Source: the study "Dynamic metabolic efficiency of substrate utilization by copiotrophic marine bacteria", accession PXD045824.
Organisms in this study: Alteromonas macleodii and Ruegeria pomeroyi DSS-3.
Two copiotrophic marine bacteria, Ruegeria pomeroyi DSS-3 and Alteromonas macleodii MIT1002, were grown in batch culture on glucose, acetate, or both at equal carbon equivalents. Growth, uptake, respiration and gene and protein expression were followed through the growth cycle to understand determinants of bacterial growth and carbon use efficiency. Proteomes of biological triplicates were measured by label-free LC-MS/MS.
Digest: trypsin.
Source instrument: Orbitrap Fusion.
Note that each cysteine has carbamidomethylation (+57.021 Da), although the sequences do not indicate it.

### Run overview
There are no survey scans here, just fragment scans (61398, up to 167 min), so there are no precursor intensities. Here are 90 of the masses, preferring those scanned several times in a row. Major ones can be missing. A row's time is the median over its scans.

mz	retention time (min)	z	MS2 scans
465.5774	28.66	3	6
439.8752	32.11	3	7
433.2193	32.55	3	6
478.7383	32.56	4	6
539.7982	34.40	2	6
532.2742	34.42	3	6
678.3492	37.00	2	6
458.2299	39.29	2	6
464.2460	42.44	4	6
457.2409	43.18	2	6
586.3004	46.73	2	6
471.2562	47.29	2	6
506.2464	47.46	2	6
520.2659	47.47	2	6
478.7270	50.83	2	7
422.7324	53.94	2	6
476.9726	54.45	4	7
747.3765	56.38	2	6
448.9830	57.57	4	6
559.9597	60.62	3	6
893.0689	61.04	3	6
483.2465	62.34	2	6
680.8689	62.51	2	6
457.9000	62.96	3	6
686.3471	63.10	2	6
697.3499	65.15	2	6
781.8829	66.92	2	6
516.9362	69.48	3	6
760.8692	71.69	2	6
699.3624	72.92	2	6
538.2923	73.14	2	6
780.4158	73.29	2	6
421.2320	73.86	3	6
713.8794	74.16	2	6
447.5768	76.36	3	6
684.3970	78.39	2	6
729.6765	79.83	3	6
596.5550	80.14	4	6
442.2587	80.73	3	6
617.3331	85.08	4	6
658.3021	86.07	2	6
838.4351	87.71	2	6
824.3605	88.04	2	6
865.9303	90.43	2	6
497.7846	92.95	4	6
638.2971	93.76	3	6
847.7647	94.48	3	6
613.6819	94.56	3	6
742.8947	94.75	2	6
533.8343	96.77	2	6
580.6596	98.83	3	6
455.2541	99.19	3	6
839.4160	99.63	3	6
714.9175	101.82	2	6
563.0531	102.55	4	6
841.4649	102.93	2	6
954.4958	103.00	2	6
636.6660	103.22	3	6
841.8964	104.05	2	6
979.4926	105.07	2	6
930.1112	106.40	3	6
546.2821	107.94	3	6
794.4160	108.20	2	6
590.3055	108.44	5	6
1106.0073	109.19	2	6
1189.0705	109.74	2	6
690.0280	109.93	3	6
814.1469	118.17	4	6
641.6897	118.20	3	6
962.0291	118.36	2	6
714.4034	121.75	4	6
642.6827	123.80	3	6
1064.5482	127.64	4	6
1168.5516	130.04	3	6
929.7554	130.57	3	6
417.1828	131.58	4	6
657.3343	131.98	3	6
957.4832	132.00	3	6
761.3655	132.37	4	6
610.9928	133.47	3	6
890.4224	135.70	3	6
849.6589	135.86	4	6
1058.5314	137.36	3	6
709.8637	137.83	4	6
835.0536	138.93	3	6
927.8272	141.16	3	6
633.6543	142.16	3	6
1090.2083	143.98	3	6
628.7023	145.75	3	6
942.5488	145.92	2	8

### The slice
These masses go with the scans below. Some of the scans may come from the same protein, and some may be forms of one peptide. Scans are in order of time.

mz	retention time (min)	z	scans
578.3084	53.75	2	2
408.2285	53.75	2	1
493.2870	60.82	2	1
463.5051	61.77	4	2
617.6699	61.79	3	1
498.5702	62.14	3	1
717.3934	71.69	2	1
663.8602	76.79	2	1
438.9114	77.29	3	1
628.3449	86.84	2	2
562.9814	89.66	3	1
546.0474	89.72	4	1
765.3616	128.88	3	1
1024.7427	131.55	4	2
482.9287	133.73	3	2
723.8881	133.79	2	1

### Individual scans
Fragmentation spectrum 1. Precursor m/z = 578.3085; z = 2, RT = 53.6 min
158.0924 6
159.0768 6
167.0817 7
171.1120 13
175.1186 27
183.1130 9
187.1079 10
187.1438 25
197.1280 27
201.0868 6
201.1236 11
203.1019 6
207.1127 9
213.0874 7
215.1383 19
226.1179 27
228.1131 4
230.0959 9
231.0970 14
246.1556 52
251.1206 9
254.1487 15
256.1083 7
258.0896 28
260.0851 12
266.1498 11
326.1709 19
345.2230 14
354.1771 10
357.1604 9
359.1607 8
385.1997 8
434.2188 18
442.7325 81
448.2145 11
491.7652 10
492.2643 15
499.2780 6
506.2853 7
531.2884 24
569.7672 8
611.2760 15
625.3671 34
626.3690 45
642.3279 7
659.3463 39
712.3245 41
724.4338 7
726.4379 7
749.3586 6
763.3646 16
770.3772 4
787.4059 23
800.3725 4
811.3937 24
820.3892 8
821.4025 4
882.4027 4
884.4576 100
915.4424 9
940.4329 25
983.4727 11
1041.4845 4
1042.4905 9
Proposed peptide: ASLPQQGEGLR (confident)
Protein: TIGR02453 family protein (SPO1259, Q5LU01)
Peak labels: 175.1186 y1 | 345.2230 y3 | 531.2884 y5 | 266.1498 y5(2+) | 659.3463 y6 | 787.4059 y7 | 884.4576 y8 | 442.7325 y8(2+) | 499.2780 y9(2+) | 159.0768 b2 | 811.3937 b8 | 158.0924 y1-17 | 770.3772 y7-17 | 385.1997 y7-18(2+) | 434.2188 y8-17(2+) | 254.1487 b3-18 | 354.1771 internal PQQ

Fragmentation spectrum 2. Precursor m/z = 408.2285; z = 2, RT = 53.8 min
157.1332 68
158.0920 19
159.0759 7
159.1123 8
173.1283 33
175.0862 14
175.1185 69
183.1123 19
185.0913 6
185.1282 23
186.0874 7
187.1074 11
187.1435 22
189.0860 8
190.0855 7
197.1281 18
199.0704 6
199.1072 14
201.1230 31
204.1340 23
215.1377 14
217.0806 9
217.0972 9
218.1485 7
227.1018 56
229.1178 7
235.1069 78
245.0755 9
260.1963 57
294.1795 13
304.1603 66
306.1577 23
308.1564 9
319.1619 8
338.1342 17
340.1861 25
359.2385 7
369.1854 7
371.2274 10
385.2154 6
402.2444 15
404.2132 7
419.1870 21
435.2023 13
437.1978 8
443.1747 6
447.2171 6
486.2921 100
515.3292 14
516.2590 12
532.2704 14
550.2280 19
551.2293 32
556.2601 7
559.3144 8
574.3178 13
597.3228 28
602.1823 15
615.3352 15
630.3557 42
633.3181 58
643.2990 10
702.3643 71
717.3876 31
Proposed peptide: LSEPELK (confident)
Protein: TIGR02453 family protein (SPO1259, Q5LU01)
Peak labels: 260.1963 y2 | 486.2921 y4 | 615.3352 y5 | 702.3643 y6 | 201.1230 b2 | 556.2601 b5 | 371.2274 y3-18 | 597.3228 y5-18 | 183.1123 b2-18 | 173.1283 a2 | 340.1861 internal PEL | 443.1747 internal SEPE
Another precursor seems to contribute: VSDILNR [z=2] - 175.1185 y1 | 187.1074 b2 | 402.2444 y3 | 515.3292 y4 | 630.3557 y5 | 717.3876 y6

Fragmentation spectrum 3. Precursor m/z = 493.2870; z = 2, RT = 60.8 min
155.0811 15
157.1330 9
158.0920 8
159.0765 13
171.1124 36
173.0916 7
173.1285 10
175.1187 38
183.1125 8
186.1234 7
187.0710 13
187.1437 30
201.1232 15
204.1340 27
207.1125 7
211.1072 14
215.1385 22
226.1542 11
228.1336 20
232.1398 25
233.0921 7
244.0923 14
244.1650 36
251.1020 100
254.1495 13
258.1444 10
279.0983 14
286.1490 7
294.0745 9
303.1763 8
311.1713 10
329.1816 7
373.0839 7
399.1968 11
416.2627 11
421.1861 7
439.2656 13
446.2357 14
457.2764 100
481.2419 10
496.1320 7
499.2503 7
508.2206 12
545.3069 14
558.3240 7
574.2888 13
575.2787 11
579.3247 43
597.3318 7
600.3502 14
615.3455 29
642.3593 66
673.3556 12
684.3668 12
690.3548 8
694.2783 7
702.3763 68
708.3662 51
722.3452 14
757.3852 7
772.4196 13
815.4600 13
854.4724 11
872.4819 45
Proposed peptide: IGLSGTPGVGK (confident)
Protein: LAO/AO transport system ATPase (SPO0973, Q5LUT0)
Peak labels: 204.1340 y2 | 457.2764 y5 | 558.3240 y6 | 615.3455 y7 | 702.3763 y8 | 815.4600 y9 | 872.4819 y10 | 171.1124 b2 | 186.1234 y2-18 | 597.3318 y7-18 | 684.3668 y8-18 | 854.4724 y10-18 | 254.1495 internal PGV | 258.1444 internal GLS | 311.1713 internal PGVG

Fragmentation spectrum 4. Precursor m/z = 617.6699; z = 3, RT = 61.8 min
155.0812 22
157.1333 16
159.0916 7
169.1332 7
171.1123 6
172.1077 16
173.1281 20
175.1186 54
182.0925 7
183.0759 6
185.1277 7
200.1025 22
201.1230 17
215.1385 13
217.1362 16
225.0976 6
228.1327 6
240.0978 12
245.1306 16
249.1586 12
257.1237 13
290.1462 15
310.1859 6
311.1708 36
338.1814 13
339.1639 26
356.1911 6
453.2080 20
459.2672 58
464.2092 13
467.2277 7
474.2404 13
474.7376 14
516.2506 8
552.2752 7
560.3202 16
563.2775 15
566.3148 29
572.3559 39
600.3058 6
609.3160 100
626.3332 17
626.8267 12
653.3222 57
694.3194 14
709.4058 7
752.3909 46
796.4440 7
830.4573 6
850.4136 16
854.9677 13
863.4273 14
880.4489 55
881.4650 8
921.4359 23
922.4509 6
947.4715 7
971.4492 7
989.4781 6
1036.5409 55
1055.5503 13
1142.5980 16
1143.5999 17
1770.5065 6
Proposed peptide: AAFIRPSPSQSHLGGVAR (probable)
Protein: LAO/AO transport system ATPase (SPO0973, Q5LUT0)
Peak labels: 175.1186 y1 | 459.2672 y5 | 572.3559 y6 | 709.4058 y7 | 796.4440 y8 | 854.9677 y16(2+) | 290.1462 b3 | 1055.5503 b10 | 1142.5980 b11 | 881.4650 y17-18(2+) | 563.2775 b11-17(2+) | 228.1327 internal LGG | 338.1814 internal SHL | 1143.5999 b11+i
Another precursor seems to contribute: QAGVQVTVYDR [z=2] - 200.1025 b2 | 257.1237 b3 | 356.1911 b4 | 453.2080 y3 | 552.2752 y4 | 653.3222 y5 | 752.3909 y6 | 880.4489 y7 | 1036.5409 y9

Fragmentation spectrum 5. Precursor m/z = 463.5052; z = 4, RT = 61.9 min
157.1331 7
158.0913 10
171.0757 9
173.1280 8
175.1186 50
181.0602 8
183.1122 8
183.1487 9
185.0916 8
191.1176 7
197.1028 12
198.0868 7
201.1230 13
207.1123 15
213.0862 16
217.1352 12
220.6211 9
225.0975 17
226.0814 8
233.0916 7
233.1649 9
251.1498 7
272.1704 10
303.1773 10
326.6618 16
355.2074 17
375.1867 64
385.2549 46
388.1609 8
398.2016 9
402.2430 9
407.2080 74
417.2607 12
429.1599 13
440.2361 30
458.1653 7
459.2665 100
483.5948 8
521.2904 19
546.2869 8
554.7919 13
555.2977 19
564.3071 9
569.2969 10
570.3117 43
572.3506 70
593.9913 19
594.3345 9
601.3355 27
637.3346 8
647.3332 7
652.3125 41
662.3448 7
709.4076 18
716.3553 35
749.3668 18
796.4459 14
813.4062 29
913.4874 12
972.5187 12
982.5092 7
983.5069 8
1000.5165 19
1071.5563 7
The same neutral mass as scan 4, at another charge and at about the same time. The peaks in common include that scan's y1, y5, y6, y7 and y8.
Proposed peptide: AAFIRPSPSQSHLGGVAR (confident)
Protein: LAO/AO transport system ATPase (SPO0973, Q5LUT0)
Peak labels: 175.1186 y1 | 402.2430 y4 | 459.2665 y5 | 572.3506 y6 | 709.4076 y7 | 355.2074 y7(2+) | 796.4459 y8 | 554.7919 y11(2+) | 483.5948 y14(3+) | 521.2904 y15(3+) | 570.3117 y16(3+) | 593.9913 y17(3+) | 158.0913 y1-17 | 546.2869 y11-17(2+) | 417.2607 internal FIR

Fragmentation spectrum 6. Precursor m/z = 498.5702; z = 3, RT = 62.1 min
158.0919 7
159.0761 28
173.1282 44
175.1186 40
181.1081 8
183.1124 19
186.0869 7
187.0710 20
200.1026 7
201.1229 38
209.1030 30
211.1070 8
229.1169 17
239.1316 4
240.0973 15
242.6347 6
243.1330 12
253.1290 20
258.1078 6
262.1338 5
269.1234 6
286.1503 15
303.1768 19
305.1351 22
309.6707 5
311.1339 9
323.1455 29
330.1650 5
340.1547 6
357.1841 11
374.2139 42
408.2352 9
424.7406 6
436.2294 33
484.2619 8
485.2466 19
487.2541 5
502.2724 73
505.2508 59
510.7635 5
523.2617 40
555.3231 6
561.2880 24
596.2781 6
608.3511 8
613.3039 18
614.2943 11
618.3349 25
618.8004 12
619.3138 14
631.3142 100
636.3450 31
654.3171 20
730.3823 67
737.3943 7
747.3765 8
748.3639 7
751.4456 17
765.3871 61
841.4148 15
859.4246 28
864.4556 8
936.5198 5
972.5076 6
Proposed peptide: DAADTGDRDAFLAR (probable)
Protein: ABC transporter, ATP-binding protein (SPO2672, Q5LQ24)
Peak labels: 175.1186 y1 | 424.7406 y7(2+) | 510.7635 y9(2+) | 561.2880 y10(2+) | 618.8004 y11(2+) | 654.3171 y12(2+) | 187.0710 b2 | 258.1078 b3 | 158.0919 y1-17 | 240.0973 b3-18 | 159.0761 a2
Another precursor seems to contribute: HANLSLEVEQAQR [z=3] - 209.1030 b2 | 303.1768 y2 | 323.1455 b3 | 374.2139 y3 | 436.2294 b4 | 502.2724 y4 | 523.2617 b5 | 631.3142 y5 | 636.3450 b6 | 730.3823 y6 | 765.3871 b7 | 859.4246 y7 | 864.4556 b8 | 972.5076 y8

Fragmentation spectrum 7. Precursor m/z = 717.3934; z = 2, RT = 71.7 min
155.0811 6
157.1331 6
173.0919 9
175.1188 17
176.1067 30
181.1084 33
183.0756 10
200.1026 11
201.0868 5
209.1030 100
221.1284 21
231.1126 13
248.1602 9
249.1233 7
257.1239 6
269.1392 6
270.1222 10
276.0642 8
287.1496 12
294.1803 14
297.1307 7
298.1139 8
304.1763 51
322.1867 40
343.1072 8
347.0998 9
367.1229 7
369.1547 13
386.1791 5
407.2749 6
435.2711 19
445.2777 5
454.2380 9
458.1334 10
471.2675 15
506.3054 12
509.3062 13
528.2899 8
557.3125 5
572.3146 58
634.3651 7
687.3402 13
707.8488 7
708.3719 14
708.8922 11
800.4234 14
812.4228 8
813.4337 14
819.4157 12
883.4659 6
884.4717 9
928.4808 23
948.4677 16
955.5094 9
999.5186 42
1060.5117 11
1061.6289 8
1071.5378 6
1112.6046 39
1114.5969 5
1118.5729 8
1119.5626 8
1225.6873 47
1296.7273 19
Proposed peptide: HALLAQLDTPQAR (confident)
Protein: LAO/AO transport system ATPase (SPO0973, Q5LUT0)
Peak labels: 175.1188 y1 | 471.2675 y4 | 572.3146 y5 | 687.3402 y6 | 800.4234 y7 | 928.4808 y8 | 999.5186 y9 | 1112.6046 y10 | 1225.6873 y11 | 1296.7273 y12 | 209.1030 b2 | 322.1867 b3 | 435.2711 b4 | 506.3054 b5 | 634.3651 b6 | 454.2380 y4-17 | 304.1763 b3-18 | 181.1084 a2 | 407.2749 a4 | 200.1026 internal AQ
Another precursor seems to contribute: QWAVESASEQAVK [z=2] - 386.1791 b3 | 445.2777 y4 | 819.4157 y8 | 948.4677 y9 | 1118.5729 y11

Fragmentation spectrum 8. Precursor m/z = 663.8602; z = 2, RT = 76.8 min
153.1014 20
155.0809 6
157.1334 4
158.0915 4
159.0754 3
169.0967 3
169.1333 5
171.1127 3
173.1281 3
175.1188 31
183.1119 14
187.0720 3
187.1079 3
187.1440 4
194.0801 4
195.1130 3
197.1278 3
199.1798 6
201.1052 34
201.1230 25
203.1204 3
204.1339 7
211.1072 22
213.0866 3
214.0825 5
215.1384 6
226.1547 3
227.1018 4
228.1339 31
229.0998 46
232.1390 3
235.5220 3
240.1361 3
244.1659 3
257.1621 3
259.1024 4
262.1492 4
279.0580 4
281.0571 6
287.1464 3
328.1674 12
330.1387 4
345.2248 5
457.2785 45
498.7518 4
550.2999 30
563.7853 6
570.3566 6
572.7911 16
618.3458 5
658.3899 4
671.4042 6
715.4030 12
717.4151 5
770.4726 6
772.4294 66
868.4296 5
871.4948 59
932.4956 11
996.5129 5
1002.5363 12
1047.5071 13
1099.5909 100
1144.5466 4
Proposed peptide: VQPMVGGPVSLSR (confident)
Protein: Glutamine amidotransferase, class II (SPO1576, Q5LT38)
Peak labels: 175.1188 y1 | 262.1492 y2 | 658.3899 y6 | 715.4030 y7 | 772.4294 y8 | 871.4948 y9 | 1002.5363 y10 | 1099.5909 y11 | 550.2999 y11(2+) | 228.1339 b2 | 158.0915 y1-17 | 211.1072 b2-17 | 155.0809 internal GP | 169.0967 internal VS-18 | 169.1333 internal PV-28 | 173.1281 internal SL-28 | 183.1119 internal SL-18 | 187.1079 internal VS | 197.1278 internal PV | 201.1052 internal PM-28 | 201.1230 internal SL | 229.0998 internal PM | 328.1674 internal PMV

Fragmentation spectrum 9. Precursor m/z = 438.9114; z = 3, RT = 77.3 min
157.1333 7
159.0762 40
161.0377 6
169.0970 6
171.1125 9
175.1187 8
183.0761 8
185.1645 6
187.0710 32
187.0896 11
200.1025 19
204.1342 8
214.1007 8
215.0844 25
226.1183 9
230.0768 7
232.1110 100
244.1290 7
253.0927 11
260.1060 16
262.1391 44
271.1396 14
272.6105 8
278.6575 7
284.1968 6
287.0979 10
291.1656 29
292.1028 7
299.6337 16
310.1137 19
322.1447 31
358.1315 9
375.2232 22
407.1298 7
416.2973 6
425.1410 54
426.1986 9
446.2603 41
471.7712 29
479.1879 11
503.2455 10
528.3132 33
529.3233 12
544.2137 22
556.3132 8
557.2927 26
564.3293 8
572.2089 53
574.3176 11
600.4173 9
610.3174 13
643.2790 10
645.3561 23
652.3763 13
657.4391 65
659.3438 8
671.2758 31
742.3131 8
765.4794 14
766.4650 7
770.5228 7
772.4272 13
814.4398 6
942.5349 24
Proposed peptide: CVLGLIRPDSGK (confident)
Protein: ABC transporter, ATP-binding protein (SPO2672, Q5LQ24)
Peak labels: 204.1342 y2 | 291.1656 y3 | 503.2455 y5 | 659.3438 y6 | 772.4272 y7 | 942.5349 y9 | 471.7712 y9(2+) | 528.3132 y10(2+) | 260.1060 b2 | 446.2603 b8-18(2+) | 232.1110 a2 | 284.1968 internal LGL
Another precursor seems to contribute: DGHDFVAQALDK [z=3] - 262.1391 y2 | 310.1137 b3 | 375.2232 y3 | 425.1410 b4 | 572.2089 b5 | 574.3176 y5 | 645.3561 y6 | 671.2758 b6 | 742.3131 b7

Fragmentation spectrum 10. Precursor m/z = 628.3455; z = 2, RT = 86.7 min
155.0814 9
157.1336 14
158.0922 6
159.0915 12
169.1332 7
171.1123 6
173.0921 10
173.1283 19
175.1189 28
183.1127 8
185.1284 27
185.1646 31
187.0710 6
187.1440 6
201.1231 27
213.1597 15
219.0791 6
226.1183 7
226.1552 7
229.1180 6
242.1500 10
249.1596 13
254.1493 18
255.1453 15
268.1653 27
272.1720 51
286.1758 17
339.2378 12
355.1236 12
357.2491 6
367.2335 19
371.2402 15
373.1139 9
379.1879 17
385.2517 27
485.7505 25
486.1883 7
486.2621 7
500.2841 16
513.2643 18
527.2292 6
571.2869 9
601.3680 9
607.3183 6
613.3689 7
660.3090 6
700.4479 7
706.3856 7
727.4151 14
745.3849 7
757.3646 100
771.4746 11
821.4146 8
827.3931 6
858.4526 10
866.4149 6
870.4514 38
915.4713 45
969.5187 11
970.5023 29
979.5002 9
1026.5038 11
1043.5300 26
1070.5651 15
Proposed peptide: VLQGMNLEVPR (confident)
Protein: ABC transporter, ATP-binding protein (SPO2672, Q5LQ24)
Peak labels: 175.1189 y1 | 272.1720 y2 | 371.2402 y3 | 500.2841 y4 | 613.3689 y5 | 727.4151 y6 | 858.4526 y7 | 915.4713 y8 | 1043.5300 y9 | 213.1597 b2 | 158.0922 y1-17 | 255.1453 y2-17 | 1026.5038 y9-17 | 513.2643 y9-18(2+) | 185.1646 a2

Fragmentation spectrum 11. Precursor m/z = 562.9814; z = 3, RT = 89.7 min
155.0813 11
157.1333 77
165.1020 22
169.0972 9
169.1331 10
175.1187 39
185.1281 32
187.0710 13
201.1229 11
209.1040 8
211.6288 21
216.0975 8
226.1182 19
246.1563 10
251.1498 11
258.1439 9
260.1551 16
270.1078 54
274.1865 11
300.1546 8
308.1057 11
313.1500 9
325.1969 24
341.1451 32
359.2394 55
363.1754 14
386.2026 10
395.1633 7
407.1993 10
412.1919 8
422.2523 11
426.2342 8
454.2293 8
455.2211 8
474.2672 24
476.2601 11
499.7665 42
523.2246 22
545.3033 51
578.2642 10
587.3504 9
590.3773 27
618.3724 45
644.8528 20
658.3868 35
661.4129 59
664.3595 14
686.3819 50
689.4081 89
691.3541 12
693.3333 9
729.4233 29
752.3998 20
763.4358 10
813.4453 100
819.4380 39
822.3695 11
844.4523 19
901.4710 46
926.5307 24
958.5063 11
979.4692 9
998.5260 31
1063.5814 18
Proposed peptide: RPAPPVAPGDALADLAR (confident)
Protein: TIGR02453 family protein (SPO1259, Q5LU01)
Peak labels: 175.1187 y1 | 246.1563 y2 | 359.2394 y3 | 474.2672 y4 | 545.3033 y5 | 658.3868 y6 | 729.4233 y7 | 844.4523 y8 | 901.4710 y9 | 998.5260 y10 | 499.7665 y10(2+) | 325.1969 b3 | 422.2523 b4 | 211.6288 b4(2+) | 260.1551 b5(2+) | 618.3724 b6 | 689.4081 b7 | 958.5063 b10 | 251.1498 b5-18(2+) | 590.3773 a6 | 661.4129 a7 | 155.0813 internal PG | 157.1333 internal AL-28 | 169.0972 internal PA | 185.1281 internal AL | 187.0710 internal DA | 226.1182 internal APG | 270.1078 internal PGD | 300.1546 internal DAL | 341.1451 internal APGD | 454.2293 internal PGDAL
Another precursor seems to contribute: HAADQLGEVVFIEQK [z=3] - 209.1040 b2 | 523.2246 b5 | 693.3333 b7 | 763.4358 y6 | 822.3695 b8

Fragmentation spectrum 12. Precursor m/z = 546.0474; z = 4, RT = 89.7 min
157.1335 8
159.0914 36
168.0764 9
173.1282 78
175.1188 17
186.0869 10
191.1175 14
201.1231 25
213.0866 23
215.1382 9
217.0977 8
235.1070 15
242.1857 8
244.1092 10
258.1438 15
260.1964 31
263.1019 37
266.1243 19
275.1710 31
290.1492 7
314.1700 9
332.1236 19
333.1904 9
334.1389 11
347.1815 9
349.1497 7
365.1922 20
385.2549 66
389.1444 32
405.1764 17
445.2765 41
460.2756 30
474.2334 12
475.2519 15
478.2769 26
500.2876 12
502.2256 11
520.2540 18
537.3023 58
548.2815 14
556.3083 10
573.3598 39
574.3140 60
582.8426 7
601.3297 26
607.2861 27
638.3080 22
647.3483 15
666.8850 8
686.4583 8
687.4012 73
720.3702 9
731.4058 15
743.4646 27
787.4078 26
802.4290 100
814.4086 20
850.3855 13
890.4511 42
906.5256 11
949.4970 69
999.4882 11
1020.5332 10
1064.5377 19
Proposed peptide: VGLKPDVADRLPAELSGGMQK (probable)
Protein: ABC transporter, ATP-binding protein (SPO2672, Q5LQ24)
Peak labels: 275.1710 y2 | 520.2540 y5 | 607.2861 y6 | 720.3702 y7 | 582.8426 b11(2+) | 666.8850 b13(2+) | 731.4058 b14(2+) | 258.1438 y2-17 | 999.4882 y10-18 | 242.1857 a3
Another precursor seems to contribute: QGYGLIAEIK [z=2] - 186.0869 b2 | 260.1964 y2 | 349.1497 b3 | 460.2756 y4 | 573.3598 y5 | 743.4646 y7 | 906.5256 y8

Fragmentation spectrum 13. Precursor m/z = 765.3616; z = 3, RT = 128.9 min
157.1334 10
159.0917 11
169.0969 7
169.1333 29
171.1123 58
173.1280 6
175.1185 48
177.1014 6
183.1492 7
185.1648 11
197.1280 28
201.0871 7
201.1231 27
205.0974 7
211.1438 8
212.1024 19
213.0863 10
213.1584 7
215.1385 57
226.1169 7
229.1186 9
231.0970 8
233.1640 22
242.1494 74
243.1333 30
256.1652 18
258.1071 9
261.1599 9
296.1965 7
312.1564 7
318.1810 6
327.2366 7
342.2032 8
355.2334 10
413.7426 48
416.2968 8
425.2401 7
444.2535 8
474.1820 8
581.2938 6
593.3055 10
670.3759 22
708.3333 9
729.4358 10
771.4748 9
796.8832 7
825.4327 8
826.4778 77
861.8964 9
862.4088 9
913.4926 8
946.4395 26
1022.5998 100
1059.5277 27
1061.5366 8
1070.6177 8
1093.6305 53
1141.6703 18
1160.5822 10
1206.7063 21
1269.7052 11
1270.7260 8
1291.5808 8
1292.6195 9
Proposed peptide: EIVTEMGATAMTITHDMTSVR (probable)
Protein: ABC transporter, ATP-binding protein (SPO2672, Q5LQ24)
Peak labels: 175.1185 y1 | 593.3055 y5 | 708.3333 y6 | 946.4395 y8 | 1059.5277 y9 | 1160.5822 y10 | 861.8964 y16(2+) | 243.1333 b2 | 342.2032 b3 | 444.2535 y4-18 | 425.2401 b4-18 | 215.1385 a2
Another precursor seems to contribute: VAALLSGDVDFIAPVPPTDLKR [z=3] - 171.1123 b2 | 242.1494 b3 | 355.2334 b4 | 416.2968 y3 | 826.4778 y7 | 1022.5998 y9 | 1093.6305 y10

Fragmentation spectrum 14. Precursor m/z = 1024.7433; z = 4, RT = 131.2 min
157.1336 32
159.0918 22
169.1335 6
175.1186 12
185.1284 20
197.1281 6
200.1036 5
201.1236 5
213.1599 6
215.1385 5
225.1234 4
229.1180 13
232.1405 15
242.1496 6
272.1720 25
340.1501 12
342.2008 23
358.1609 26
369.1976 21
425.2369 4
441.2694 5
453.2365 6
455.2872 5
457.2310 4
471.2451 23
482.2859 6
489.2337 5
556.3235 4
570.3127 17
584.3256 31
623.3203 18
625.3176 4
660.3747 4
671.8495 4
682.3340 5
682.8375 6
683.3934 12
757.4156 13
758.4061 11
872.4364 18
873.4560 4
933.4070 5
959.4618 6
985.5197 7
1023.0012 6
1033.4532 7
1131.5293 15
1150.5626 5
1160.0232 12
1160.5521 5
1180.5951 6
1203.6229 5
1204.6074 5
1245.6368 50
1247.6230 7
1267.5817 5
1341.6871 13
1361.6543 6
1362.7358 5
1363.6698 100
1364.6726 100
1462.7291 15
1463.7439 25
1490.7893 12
Proposed peptide: AIADNVAMLHGGVIQWTGPVAQ(deam)MDDSGDPYLDQFIHGR (possible) or AIADNVAMLHGGVIQWTGPVAQMDDSGDPYLDQFIHGR selected as M+1 (possible)
The 1 Da shift has two readings: isotope or deamidation.
Protein: ABC transporter, ATP-binding protein (SPO2672, Q5LQ24)
Peak labels under the best match: 175.1186 y1 | 232.1405 y2 | 369.1976 y3 | 482.2859 y4 | 757.4156 y6 | 872.4364 y7 | 985.5197 y8 | 1245.6368 y10 | 623.3203 y10(2+) | 933.4070 y16(2+) | 1033.4532 y18(2+) | 1131.5293 y20(2+) | 1160.0232 y21(2+) | 185.1284 b2 | 1150.5626 b12 | 625.3176 b13(2+) | 1362.7358 b14 | 1490.7893 b15 | 157.1336 a2 | 489.2337 internal DPYL | 159.0918 W immonium

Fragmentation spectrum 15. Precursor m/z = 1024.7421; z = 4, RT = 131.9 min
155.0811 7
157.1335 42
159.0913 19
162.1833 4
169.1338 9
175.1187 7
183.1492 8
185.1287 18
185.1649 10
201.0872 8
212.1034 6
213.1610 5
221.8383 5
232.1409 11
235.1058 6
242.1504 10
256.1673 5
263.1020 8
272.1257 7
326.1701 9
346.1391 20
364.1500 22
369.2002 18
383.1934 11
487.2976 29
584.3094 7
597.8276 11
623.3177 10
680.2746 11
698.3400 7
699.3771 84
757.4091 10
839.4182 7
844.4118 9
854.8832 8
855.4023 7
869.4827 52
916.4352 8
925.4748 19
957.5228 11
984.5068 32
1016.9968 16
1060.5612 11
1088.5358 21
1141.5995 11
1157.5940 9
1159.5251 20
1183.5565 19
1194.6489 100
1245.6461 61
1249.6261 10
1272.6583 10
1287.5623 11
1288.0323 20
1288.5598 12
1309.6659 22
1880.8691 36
Proposed peptide: AIADNVAMLHGGVIQWTGPVAQMDDSGDPYLDQFIHGR selected as M+1 (probable)
Protein: ABC transporter, ATP-binding protein (SPO2672, Q5LQ24)
Peak labels: 175.1187 y1 | 232.1409 y2 | 369.2002 y3 | 757.4091 y6 | 1245.6461 y10 | 623.3177 y10(2+) | 1159.5251 y21(2+) | 185.1287 b2 | 256.1673 b3 | 584.3094 b6 | 1249.6261 b13 | 855.4023 y7-17 | 157.1335 a2 | 159.0913 W immonium

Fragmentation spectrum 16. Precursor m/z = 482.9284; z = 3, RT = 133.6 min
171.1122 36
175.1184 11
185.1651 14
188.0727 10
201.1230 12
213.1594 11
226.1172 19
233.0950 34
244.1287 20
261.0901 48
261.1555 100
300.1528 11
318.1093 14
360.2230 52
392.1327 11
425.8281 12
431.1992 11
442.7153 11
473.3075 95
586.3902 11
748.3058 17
Proposed peptide: GIMEMADLILVNK (confident)
Protein: LAO/AO transport system ATPase (SPO0973, Q5LUT0)
Peak labels: 261.1555 y2 | 360.2230 y3 | 473.3075 y4 | 586.3902 y5 | 171.1122 b2 | 431.1992 b4 | 748.3058 b7 | 244.1287 y2-17 | 185.1651 internal LV-28 | 213.1594 internal LV | 233.0950 internal ME-28 | 261.0901 internal ME | 300.1528 internal ADL | 318.1093 internal MAD | 392.1327 internal MEM

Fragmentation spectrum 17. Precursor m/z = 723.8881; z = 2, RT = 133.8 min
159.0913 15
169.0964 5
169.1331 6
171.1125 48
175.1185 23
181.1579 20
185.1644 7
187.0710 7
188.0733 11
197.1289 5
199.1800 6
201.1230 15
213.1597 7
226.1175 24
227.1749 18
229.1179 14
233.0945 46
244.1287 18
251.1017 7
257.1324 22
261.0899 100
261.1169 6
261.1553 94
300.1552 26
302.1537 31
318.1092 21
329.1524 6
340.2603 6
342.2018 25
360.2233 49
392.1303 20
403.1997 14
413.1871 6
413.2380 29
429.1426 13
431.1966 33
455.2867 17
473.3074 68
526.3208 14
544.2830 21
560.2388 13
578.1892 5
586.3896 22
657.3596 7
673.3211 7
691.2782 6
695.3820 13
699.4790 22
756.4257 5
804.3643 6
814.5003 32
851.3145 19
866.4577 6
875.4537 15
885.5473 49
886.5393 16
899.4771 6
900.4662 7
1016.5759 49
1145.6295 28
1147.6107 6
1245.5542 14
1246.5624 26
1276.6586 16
Same neutral mass as scan 16, in a different charge state and at about the same time. Shared peaks include that scan's b2, b4, y2, y3, y4 and y5.
Proposed peptide: GIMEMADLILVNK (confident)
Protein: LAO/AO transport system ATPase (SPO0973, Q5LUT0)
Peak labels: 261.1553 y2 | 360.2233 y3 | 473.3074 y4 | 586.3896 y5 | 699.4790 y6 | 814.5003 y7 | 885.5473 y8 | 1016.5759 y9 | 1145.6295 y10 | 1276.6586 y11 | 695.3820 y12(2+) | 171.1125 b2 | 302.1537 b3 | 431.1966 b4 | 244.1287 y2-17 | 413.1871 b4-18 | 403.1997 a4 | 185.1644 internal LV-28 | 187.0710 internal AD | 199.1800 internal LI-28 | 201.1230 internal DL-28 | 213.1597 internal LV | 227.1749 internal LI | 229.1179 internal DL | 233.0945 internal ME-28 | 261.0899 internal ME | 300.1552 internal ADL | 318.1092 internal MAD | 340.2603 internal LIL | 342.2018 internal DLI | 392.1303 internal MEM | 413.2380 internal ADLI | 455.2867 internal DLIL

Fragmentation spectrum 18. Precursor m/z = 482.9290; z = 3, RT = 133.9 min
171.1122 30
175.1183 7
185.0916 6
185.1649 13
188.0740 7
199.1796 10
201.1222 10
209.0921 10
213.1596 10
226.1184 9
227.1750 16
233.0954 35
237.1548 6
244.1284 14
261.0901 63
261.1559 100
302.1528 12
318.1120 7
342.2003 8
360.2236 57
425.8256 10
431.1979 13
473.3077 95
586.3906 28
Same precursor as scan 16 and at about the same time. Shared peaks include that scan's b2, b4, y2, y3, y4 and y5.
Proposed peptide: GIMEMADLILVNK (confident)
Protein: LAO/AO transport system ATPase (SPO0973, Q5LUT0)
Peak labels: 261.1559 y2 | 360.2236 y3 | 473.3077 y4 | 237.1548 y4(2+) | 586.3906 y5 | 171.1122 b2 | 302.1528 b3 | 431.1979 b4 | 244.1284 y2-17 | 185.1649 internal LV-28 | 199.1796 internal LI-28 | 213.1596 internal LV | 227.1750 internal LI | 233.0954 internal ME-28 | 261.0901 internal ME | 318.1120 internal MAD | 342.2003 internal DLI

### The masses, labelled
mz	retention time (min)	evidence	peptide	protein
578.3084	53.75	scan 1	ASLPQQGEGLR	TIGR02453 family protein (Q5LU01)
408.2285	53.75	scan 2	LSEPELK	TIGR02453 family protein (Q5LU01)
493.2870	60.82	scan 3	IGLSGTPGVGK	LAO/AO transport system ATPase (Q5LUT0)
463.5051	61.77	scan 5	AAFIRPSPSQSHLGGVAR	LAO/AO transport system ATPase (Q5LUT0)
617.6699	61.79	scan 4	AAFIRPSPSQSHLGGVAR	LAO/AO transport system ATPase (Q5LUT0)
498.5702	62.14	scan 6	DAADTGDRDAFLAR	ABC transporter, ATP-binding protein (Q5LQ24)
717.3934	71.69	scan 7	HALLAQLDTPQAR	LAO/AO transport system ATPase (Q5LUT0)
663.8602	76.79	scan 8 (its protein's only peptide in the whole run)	VQPMVGGPVSLSR	Glutamine amidotransferase, class II (Q5LT38) (rests on one peptide)
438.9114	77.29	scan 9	CVLGLIRPDSGK	ABC transporter, ATP-binding protein (Q5LQ24)
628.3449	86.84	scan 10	VLQGMNLEVPR	ABC transporter, ATP-binding protein (Q5LQ24)
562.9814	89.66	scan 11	RPAPPVAPGDALADLAR	TIGR02453 family protein (Q5LU01)
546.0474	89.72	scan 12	VGLKPDVADRLPAELSGGMQK	ABC transporter, ATP-binding protein (Q5LQ24)
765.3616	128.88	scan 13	EIVTEMGATAMTITHDMTSVR	ABC transporter, ATP-binding protein (Q5LQ24)
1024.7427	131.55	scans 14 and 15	AIADNVAMLHGGVIQWTGPVAQMDDSGDPYLDQFIHGR selected as M+1	ABC transporter, ATP-binding protein (Q5LQ24)
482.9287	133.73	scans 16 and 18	GIMEMADLILVNK	LAO/AO transport system ATPase (Q5LUT0)
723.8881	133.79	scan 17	GIMEMADLILVNK	LAO/AO transport system ATPase (Q5LUT0)

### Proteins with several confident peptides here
- Scans 1, 2 and 11: 3 peptides of TIGR02453 family protein (SPO1259, Q5LU01). These scans cover residues 122-132 and 145-168 of its 211 residues.
- Scans 3, 4, 5, 7, 16, 17 and 18: 4 peptides of LAO/AO transport system ATPase (SPO0973, Q5LUT0). These scans cover residues 53-63, 112-129, 185-197 and 282-294 of its 325 residues.
- Scans 6, 9, 10, 12, 13, 14 and 15: 6 peptides of ABC transporter, ATP-binding protein (SPO2672, Q5LQ24). These scans cover residues 16-26, 46-57, 64-77, 124-144 and 182-240 of its 249 residues.